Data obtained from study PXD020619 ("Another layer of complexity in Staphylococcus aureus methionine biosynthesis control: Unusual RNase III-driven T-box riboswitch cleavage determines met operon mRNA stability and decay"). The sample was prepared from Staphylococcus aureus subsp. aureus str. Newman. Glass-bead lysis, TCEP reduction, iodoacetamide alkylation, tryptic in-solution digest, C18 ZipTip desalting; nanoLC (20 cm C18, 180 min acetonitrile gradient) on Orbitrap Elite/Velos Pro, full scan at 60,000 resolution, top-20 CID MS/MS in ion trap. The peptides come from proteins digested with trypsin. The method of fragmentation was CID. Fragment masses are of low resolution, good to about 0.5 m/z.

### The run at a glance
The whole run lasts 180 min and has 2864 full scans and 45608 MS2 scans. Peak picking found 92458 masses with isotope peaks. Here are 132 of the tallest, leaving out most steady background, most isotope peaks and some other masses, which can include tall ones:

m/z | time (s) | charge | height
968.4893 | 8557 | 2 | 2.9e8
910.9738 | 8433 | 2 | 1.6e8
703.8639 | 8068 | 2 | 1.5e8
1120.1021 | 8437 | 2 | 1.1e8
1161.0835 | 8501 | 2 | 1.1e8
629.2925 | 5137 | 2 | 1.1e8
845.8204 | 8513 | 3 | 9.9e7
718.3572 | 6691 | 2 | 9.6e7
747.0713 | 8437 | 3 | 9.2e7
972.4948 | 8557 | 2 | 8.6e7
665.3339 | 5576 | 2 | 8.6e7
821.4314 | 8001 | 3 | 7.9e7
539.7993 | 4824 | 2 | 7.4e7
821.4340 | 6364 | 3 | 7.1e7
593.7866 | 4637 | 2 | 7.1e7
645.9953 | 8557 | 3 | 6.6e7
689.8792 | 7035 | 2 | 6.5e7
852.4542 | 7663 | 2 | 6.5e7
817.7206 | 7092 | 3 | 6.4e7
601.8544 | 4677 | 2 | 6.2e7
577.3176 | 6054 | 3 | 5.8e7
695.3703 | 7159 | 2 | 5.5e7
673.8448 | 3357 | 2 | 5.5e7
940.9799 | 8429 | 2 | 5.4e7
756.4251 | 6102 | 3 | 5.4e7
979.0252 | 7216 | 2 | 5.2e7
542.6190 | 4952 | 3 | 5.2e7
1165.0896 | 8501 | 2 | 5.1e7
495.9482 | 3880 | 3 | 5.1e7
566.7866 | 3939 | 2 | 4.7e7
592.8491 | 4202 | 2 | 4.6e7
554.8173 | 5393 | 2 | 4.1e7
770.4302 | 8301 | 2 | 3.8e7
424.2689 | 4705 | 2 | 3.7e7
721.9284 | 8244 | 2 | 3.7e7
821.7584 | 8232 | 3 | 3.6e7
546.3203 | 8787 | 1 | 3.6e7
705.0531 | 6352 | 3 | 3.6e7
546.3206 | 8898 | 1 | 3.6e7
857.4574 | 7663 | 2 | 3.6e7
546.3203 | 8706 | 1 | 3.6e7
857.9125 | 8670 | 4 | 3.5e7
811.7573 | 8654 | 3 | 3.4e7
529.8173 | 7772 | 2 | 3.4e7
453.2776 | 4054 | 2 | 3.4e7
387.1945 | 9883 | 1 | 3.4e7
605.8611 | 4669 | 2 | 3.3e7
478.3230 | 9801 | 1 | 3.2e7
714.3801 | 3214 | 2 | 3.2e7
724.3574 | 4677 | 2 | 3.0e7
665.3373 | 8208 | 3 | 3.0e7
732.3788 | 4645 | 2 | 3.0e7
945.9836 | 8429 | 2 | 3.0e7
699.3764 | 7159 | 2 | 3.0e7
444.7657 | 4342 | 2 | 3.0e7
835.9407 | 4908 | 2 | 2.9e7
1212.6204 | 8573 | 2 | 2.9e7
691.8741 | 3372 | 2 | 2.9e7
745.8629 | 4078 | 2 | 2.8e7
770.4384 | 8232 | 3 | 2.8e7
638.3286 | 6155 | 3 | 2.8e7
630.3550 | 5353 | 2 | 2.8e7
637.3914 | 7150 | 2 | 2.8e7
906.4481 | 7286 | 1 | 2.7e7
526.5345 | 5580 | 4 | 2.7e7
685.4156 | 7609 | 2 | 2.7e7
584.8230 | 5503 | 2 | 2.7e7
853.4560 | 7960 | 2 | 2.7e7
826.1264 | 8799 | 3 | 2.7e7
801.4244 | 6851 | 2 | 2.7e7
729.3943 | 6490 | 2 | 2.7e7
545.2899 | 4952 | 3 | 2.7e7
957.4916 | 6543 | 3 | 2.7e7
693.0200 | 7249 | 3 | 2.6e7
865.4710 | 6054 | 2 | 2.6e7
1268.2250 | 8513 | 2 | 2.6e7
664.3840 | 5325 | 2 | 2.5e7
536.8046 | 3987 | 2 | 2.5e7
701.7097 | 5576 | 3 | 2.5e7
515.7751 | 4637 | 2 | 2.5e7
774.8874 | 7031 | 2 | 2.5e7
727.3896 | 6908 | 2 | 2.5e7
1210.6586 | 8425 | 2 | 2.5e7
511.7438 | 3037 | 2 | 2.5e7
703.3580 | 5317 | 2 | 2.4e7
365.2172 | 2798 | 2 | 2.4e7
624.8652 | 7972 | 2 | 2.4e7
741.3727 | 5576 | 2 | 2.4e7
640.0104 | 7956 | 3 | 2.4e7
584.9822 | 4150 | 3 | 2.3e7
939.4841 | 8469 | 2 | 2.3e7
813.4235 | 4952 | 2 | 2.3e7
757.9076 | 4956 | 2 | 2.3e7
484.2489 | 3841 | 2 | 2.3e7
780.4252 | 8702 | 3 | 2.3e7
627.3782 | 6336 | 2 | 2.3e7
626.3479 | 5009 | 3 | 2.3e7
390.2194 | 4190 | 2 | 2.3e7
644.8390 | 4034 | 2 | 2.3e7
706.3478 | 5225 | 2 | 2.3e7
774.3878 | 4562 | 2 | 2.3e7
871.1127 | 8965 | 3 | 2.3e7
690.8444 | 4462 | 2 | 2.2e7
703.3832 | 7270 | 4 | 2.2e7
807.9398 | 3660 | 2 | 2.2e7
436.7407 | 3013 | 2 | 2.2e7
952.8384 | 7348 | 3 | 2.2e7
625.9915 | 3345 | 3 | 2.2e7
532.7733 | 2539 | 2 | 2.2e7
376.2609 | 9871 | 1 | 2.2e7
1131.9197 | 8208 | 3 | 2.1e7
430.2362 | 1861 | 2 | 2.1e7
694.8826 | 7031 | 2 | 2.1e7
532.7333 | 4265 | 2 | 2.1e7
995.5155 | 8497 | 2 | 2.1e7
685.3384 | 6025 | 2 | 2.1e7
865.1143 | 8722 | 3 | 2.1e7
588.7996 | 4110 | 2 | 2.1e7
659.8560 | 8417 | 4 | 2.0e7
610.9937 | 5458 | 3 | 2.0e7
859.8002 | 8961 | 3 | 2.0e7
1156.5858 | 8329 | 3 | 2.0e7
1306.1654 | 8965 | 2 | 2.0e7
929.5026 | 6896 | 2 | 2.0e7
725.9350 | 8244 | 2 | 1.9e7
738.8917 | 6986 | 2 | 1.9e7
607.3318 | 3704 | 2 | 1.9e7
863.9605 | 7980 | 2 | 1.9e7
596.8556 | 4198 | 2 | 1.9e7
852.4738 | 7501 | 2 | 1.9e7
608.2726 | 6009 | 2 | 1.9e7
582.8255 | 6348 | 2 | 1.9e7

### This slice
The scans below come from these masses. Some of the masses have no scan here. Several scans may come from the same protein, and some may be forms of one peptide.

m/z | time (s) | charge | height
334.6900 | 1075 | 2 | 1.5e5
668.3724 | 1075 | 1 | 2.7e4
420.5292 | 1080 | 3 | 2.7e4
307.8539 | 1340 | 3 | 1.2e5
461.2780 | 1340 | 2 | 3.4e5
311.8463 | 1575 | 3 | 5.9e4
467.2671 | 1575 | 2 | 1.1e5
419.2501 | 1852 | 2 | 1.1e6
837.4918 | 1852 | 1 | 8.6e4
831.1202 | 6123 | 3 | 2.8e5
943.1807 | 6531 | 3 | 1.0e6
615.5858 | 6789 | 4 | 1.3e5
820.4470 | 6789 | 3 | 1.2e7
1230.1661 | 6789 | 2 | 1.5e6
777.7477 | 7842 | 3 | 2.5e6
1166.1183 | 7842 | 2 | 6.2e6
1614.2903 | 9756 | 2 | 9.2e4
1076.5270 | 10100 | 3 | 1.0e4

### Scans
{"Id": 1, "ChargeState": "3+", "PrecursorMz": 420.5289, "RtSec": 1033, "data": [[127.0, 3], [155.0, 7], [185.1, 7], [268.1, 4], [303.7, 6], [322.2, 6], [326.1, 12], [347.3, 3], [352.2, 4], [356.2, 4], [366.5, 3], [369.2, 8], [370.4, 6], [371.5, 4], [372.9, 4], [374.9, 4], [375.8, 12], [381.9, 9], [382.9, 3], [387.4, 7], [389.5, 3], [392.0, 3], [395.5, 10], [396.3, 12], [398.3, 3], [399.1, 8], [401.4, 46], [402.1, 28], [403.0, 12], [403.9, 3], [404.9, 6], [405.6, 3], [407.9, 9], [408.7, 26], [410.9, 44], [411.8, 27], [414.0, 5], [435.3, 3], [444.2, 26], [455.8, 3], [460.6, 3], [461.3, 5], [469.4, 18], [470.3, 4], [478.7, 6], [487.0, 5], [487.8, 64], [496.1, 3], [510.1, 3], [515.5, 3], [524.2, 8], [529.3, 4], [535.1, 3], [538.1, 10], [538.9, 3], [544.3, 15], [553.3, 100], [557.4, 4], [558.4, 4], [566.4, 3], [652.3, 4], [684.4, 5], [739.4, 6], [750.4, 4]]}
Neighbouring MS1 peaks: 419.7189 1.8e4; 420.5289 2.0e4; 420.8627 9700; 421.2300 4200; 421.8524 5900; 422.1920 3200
Match: GPMSHGSHFHR[Label:13C(6)15N(4)]
Conf.: very high
From: Large ribosomal subunit protein uL3 (rplC, A6QJ92)
Peak identities:
553.3 y9++
487.8 y8++
401.4 y10+++
444.2 y7++
469.4 y3
544.3 y9-H2O++
396.3 b8++
375.8 y6++
538.1 b10++
155.0 b2
185.1 y1
322.2 y2
750.4 y6
268.1 b3-H2O
470.3 y3 13C
510.1 b5
347.3 y5++

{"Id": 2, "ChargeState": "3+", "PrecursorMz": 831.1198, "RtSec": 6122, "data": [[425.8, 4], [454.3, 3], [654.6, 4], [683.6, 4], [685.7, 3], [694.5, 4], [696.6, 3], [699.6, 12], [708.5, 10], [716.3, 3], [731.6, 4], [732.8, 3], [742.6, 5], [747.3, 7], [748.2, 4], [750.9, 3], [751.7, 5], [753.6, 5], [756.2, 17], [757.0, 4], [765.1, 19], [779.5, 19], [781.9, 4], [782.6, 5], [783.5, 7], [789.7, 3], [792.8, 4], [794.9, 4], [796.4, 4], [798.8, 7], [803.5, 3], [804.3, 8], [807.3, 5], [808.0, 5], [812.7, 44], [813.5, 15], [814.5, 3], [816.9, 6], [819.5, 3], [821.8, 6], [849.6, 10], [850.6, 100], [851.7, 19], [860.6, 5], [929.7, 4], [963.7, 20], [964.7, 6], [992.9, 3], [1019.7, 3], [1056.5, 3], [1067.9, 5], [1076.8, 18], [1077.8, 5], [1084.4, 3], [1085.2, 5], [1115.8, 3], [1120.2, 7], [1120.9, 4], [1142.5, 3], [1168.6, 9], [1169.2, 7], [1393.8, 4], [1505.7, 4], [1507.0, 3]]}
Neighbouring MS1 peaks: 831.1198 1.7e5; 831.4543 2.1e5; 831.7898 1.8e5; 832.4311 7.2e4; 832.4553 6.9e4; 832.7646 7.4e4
Match: K[Label:13C(6)15N(2)]IGM[Oxidation]TQVFGENGELIPVTVVEAK[Label:13C(6)15N(2)]
Conf.: very high
From: Large ribosomal subunit protein uL3 (rplC, A6QJ92)
Peak identities:
850.6 y8
812.7 b15-H2O++
963.7 y9
851.7 y8 13C
765.1 b14++
1076.8 y10
756.2 b14-H2O++
699.6 b13-H2O++
708.5 b13++
964.7 y9 13C
782.6 b7
1077.8 y10 13C
683.6 b6
929.7 b8
654.6 y6
1115.8 b10

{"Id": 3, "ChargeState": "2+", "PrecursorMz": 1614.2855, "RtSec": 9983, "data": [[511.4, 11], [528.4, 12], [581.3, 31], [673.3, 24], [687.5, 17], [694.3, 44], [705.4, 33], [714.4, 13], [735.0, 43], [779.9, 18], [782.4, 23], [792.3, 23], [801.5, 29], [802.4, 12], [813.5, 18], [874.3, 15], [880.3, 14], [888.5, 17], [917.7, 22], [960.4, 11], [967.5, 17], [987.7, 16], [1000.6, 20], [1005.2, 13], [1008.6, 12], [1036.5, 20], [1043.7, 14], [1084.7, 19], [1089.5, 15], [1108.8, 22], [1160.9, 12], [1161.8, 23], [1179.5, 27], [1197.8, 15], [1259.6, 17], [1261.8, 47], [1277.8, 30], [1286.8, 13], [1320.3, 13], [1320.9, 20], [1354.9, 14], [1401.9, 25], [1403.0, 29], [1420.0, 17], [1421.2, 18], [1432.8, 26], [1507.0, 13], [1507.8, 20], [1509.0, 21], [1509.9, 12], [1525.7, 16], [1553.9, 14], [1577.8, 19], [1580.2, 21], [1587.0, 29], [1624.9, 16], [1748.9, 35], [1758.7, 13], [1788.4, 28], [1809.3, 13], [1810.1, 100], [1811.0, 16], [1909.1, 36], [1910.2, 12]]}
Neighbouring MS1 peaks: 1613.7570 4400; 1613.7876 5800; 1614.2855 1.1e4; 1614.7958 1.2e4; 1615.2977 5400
Match: NVDVDAYEVGQEVSVDTFVAGDVIDVTGVSK via the M+1 peak
Conf.: low
From: Large ribosomal subunit protein uL3 (rplC, A6QJ92), if the peptide is right
Peak identities:
705.4 y7
801.5 y8-NH3
917.7 y9
1507.8 y15
888.5 b8-H2O
1259.6 y13
1089.5 y11
1005.2 b9
802.4 y8-NH3 13C

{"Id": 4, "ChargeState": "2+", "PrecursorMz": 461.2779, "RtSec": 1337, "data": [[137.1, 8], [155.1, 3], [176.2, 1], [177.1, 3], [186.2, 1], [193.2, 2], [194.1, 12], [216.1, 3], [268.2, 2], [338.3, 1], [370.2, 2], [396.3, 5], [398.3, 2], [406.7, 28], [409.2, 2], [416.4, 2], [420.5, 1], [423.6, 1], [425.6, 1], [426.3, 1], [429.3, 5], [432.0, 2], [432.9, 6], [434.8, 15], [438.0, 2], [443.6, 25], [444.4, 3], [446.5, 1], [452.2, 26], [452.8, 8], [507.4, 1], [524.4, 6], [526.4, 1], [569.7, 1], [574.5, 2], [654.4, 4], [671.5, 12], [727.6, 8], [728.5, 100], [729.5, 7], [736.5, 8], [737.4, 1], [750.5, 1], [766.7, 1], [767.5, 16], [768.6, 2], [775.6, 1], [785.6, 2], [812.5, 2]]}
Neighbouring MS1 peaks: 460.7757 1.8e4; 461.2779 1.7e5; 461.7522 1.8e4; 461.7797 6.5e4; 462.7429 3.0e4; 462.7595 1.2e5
Match: GK[Label:13C(6)15N(2)]GFQGAIK[Label:13C(6)15N(2)]
Conf.: very high
From: Large ribosomal subunit protein uL3 (rplC, A6QJ92)
Peak identities:
728.5 y7
452.2 precursor-H2O++
767.5 b8
194.1 b2
671.5 y6
137.1 y1-H2O
729.5 y7 13C
432.9 y8++
524.4 y5
396.3 y4
155.1 y1
177.1 b2-NH3
768.6 b8 13C

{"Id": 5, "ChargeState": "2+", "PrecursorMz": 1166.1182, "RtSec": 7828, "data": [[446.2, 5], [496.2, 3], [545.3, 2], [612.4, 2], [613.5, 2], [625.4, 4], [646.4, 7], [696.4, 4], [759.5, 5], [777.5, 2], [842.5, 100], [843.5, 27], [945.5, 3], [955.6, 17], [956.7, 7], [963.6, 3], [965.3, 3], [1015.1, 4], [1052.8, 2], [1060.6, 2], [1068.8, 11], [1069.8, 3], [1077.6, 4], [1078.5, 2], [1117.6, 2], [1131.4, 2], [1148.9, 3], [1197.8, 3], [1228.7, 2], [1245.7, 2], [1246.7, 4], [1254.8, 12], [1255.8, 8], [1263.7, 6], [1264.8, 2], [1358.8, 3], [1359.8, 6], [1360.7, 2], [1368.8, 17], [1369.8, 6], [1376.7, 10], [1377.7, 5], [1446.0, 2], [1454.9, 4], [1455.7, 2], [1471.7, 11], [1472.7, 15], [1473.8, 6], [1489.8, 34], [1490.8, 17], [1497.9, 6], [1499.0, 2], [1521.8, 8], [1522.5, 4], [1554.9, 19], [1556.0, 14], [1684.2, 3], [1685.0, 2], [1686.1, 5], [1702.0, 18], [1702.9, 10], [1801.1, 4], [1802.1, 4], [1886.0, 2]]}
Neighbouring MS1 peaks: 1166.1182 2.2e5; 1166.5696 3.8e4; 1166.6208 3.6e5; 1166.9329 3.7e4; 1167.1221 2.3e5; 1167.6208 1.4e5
Match: IGMTQVFGENGELIPVTVVEAK
Conf.: very high
From: Large ribosomal subunit protein uL3 (rplC, A6QJ92)
Peak identities:
842.5 y8
1489.8 b14
843.5 y8 13C
1554.9 y15
1702.0 y16
1490.8 b14 13C
1368.8 y13
955.6 y9
1472.7 b14-NH3
1556.0 y15 13C
1254.8 y12
1471.7 b14-H2O
1068.8 y10
1702.9 y16 13C
1376.7 b13
1255.8 y12 13C
646.4 y6
956.7 y9 13C
1497.9 y14
1369.8 y13 13C
1263.7 b12
1473.8 b14-NH3 13C
1359.8 b13-NH3
759.5 b7-H2O
1377.7 b13 13C
446.2 y4
1802.1 y17 13C
1246.7 b12-NH3
1077.6 b10
1801.1 y17
965.3 y18++
1358.8 b13-H2O
1069.8 y10 13C
963.6 b9
1197.8 y11
945.5 b9-H2O
1245.7 b12-H2O
545.3 y5
777.5 b7
1060.6 b10-NH3
1078.5 b10 13C
1360.7 b13-NH3 13C
1264.8 b12 13C
1886.0 b18
1499.0 y14 13C
1117.6 b11-NH3
613.5 b6-NH3
612.4 b6-H2O

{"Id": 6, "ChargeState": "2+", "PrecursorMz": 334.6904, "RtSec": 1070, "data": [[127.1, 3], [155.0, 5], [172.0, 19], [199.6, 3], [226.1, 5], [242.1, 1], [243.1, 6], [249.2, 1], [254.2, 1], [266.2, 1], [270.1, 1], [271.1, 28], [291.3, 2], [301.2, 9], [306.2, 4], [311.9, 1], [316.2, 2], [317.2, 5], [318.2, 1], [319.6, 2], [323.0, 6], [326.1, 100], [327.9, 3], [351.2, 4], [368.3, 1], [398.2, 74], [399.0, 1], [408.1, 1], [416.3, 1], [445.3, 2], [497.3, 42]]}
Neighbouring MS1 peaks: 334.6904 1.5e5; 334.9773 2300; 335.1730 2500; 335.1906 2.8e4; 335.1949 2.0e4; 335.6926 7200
Match: GNVPGPK
Conf.: very high
From: Large ribosomal subunit protein uL3 (rplC, A6QJ92)
Peak identities:
326.1 precursor-H2O++
398.2 y4
497.3 y5
271.1 b3
172.0 b2
301.2 y3
243.1 a3
155.0 b2-NH3
226.1 y2-H2O
351.2 b4-NH3
306.2 y6++
199.6 y4++

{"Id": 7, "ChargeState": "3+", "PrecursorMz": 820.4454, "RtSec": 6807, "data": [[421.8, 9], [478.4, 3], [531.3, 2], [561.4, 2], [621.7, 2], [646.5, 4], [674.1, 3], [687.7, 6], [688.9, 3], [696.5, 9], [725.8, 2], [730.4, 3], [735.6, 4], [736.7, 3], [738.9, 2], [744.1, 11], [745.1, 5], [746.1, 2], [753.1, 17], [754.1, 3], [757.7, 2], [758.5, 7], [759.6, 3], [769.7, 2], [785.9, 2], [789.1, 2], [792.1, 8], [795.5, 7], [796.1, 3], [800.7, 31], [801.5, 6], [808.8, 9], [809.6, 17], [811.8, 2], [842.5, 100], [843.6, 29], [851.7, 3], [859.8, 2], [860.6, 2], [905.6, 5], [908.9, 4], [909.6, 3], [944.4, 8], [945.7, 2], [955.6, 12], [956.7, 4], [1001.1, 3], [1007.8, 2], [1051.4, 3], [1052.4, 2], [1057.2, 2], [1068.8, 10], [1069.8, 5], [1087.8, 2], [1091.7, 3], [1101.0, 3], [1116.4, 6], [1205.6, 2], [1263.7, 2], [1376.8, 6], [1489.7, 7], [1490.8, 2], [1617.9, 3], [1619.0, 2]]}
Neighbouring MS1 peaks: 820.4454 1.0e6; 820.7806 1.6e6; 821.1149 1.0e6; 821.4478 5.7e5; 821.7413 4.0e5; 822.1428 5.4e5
Against scan 5, the neutral mass is about 128.09 Da heavier. Shared peaks include scan 5's y6, y8, y9 and y10. Shifted by that mass: that scan's b7 to 905.6 (b8 here), b9 to 1091.7 (b10 here), b10 to 1205.6 (b11 here), b14 to 1617.9 (b15 here).
Match: KIGMTQVFGENGELIPVTVVEAK
Conf.: very high
From: Large ribosomal subunit protein uL3 (rplC, A6QJ92)
Peak identities:
842.5 y8
800.7 b15-H2O++
843.6 y8 13C
809.6 b15++
753.1 b14++
955.6 y9
744.1 b14-H2O++
1068.8 y10
421.8 y8++
696.5 b13++
758.5 b7
1069.8 y10 13C
905.6 b8
956.7 y9 13C
646.5 y6
759.6 b7 13C
851.7 y16++
478.4 y9++
1617.9 b15
1091.7 b10
531.3 b5
1205.6 b11
1619.0 b15 13C

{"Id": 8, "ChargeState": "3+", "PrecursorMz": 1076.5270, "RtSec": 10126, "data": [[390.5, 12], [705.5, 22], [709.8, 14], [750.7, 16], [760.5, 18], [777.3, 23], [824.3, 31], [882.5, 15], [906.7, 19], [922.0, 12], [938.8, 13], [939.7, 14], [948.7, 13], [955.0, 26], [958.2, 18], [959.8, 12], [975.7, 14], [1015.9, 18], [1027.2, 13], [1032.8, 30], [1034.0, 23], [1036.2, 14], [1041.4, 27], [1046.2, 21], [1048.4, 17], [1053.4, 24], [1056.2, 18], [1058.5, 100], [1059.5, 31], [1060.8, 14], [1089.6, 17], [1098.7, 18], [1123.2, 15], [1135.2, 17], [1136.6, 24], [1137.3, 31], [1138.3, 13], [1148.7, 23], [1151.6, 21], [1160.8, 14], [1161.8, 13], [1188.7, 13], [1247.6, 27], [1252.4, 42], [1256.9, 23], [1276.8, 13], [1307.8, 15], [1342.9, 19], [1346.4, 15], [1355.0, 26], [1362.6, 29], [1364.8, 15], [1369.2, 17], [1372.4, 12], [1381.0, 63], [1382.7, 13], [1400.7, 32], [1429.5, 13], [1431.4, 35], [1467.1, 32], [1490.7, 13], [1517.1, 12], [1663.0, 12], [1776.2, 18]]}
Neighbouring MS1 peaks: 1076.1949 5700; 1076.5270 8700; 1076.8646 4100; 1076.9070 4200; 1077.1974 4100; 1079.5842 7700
Match: NVDVDAYEVGQEVSVDTFVAGDVIDVTGVSK via the M+1 peak
Conf.: moderate
From: Large ribosomal subunit protein uL3 (rplC, A6QJ92), if the peptide is right
Peak identities:
1032.8 y10
955.0 y19++
777.3 b7
1034.0 y10 13C
705.5 y7
906.7 b8
1342.9 y26++
760.5 b7-NH3
1089.6 y11
975.7 b18-H2O++
1160.8 y12
1161.8 y12 13C
390.5 y4

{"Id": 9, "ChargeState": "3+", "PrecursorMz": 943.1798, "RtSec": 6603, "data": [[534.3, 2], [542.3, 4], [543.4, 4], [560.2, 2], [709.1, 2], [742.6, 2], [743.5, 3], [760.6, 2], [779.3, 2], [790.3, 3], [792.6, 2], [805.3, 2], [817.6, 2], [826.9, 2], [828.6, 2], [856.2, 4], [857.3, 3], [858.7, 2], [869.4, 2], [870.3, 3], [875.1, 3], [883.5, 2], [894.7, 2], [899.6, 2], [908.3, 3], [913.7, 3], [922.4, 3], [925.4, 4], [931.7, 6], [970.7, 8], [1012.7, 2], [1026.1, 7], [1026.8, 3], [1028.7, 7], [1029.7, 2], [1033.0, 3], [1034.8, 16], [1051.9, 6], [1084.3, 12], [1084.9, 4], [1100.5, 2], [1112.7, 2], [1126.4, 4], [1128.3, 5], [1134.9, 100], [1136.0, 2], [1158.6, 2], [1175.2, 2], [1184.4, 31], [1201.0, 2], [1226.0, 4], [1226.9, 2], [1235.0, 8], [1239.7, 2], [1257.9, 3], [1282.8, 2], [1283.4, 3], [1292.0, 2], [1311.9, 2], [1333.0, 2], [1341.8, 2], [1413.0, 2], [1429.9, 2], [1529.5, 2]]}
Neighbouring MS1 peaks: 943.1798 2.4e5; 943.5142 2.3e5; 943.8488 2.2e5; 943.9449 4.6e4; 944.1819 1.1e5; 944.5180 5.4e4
Match: MGGNTVTVQNLEVVQVDTENKVILVK
Conf.: very high
From: Large ribosomal subunit protein uL3 (rplC, A6QJ92)
Peak identities:
1134.9 y20++
1184.4 y21++
1034.8 y18++
1084.3 y19++
970.7 y17++
542.3 b6-H2O
913.7 y16++
870.3 b9-H2O
1257.9 y11

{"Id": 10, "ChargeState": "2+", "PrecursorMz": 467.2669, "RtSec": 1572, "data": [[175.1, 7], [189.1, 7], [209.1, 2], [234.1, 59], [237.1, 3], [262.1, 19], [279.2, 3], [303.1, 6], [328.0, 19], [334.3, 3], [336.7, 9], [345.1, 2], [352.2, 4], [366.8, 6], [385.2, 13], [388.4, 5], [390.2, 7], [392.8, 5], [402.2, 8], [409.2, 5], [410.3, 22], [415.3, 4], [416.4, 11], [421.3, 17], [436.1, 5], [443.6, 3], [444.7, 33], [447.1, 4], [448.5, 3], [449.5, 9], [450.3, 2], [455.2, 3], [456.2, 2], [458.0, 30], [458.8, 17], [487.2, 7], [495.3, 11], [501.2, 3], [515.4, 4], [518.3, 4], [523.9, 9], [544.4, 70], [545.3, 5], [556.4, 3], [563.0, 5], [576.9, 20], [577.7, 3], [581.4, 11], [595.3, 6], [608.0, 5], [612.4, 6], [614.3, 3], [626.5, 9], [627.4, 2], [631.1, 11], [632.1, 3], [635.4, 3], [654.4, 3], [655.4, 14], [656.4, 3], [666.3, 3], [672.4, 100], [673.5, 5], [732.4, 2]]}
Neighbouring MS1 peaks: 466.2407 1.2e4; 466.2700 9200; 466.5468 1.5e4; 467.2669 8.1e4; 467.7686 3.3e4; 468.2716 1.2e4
Match: [Carbamidomethyl]-GFQGAIKR
Conf.: high
From: Large ribosomal subunit protein uL3 (rplC, A6QJ92)
Peak identities:
672.4 y6
544.4 y5
234.1 a2
458.0 precursor-H2O++
410.3 y7++
262.1 b2
655.4 y6-NH3
416.4 y3
336.7 y6++
390.2 b3
175.1 y1
303.1 y2
673.5 y6 13C
545.3 y5 13C
518.3 b5
447.1 b4
501.2 b5-NH3
614.3 b6-NH3
656.4 y6-NH3 13C

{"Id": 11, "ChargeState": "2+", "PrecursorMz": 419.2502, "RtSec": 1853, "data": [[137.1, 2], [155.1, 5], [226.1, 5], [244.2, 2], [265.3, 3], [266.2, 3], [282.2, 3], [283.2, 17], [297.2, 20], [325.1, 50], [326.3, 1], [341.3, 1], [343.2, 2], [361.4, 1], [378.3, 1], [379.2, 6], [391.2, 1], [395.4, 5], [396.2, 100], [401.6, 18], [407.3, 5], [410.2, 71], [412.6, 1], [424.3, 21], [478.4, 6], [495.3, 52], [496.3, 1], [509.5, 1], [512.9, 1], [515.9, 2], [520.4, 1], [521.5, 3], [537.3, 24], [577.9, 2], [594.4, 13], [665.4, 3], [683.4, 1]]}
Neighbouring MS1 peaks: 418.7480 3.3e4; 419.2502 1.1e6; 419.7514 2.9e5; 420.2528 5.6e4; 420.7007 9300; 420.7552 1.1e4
Match: ENVVLQK[Label:13C(6)15N(2)]
Conf.: very high
From: Large ribosomal subunit protein uL3 (rplC, A6QJ92)
Peak identities:
396.2 y3
410.2 precursor-H2O++
495.3 y4
325.1 b3-H2O
537.3 b5-H2O
424.3 b4-H2O
283.2 y2
594.4 y5
379.2 y3-NH3
478.4 y4-NH3
155.1 y1
226.1 b2-H2O
266.2 y2-NH3
665.4 b6-H2O
265.3 y2-H2O
496.3 y4 13C
683.4 b6

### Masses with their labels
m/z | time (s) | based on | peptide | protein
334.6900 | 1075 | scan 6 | GNVPGPK | rplC
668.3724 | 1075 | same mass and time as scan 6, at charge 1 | GNVPGPK | rplC
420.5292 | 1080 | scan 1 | GPMSHGSHFHR[Label:13C(6)15N(4)] | rplC
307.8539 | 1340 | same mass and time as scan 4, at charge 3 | GK[Label:13C(6)15N(2)]GFQGAIK[Label:13C(6)15N(2)] | rplC
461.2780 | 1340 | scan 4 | GK[Label:13C(6)15N(2)]GFQGAIK[Label:13C(6)15N(2)] | rplC
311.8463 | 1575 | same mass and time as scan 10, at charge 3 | [Carbamidomethyl]-GFQGAIKR | rplC
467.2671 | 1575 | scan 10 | [Carbamidomethyl]-GFQGAIKR | rplC
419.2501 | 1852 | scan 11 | ENVVLQK[Label:13C(6)15N(2)] | rplC
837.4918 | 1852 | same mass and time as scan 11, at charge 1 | ENVVLQK[Label:13C(6)15N(2)] | rplC
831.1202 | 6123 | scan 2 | K[Label:13C(6)15N(2)]IGM[Oxidation]TQVFGENGELIPVTVVEAK[Label:13C(6)15N(2)] | rplC
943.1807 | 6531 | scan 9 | MGGNTVTVQNLEVVQVDTENKVILVK | rplC
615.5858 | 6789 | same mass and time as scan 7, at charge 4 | KIGMTQVFGENGELIPVTVVEAK | rplC
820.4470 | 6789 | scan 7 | KIGMTQVFGENGELIPVTVVEAK | rplC
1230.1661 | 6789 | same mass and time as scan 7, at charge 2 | KIGMTQVFGENGELIPVTVVEAK | rplC
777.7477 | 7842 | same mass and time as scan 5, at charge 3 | IGMTQVFGENGELIPVTVVEAK | rplC
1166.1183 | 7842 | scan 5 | IGMTQVFGENGELIPVTVVEAK | rplC
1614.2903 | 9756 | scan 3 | NVDVDAYEVGQEVSVDTFVAGDVIDVTGVSK via the M+1 peak (uncertain) | rplC, if the peptide is right
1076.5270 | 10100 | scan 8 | NVDVDAYEVGQEVSVDTFVAGDVIDVTGVSK via the M+1 peak (uncertain) | rplC, if the peptide is right

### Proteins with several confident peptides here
- Scans 1, 2, 4, 5, 6, 7, 9, 10 and 11: 8 peptides of Large ribosomal subunit protein uL3 (rplC, A6QJ92). These scans cover residues 9-38, 124-133, 139-149 and 173-205 of its 220 residues. Scans 3 and 8 may belong here too.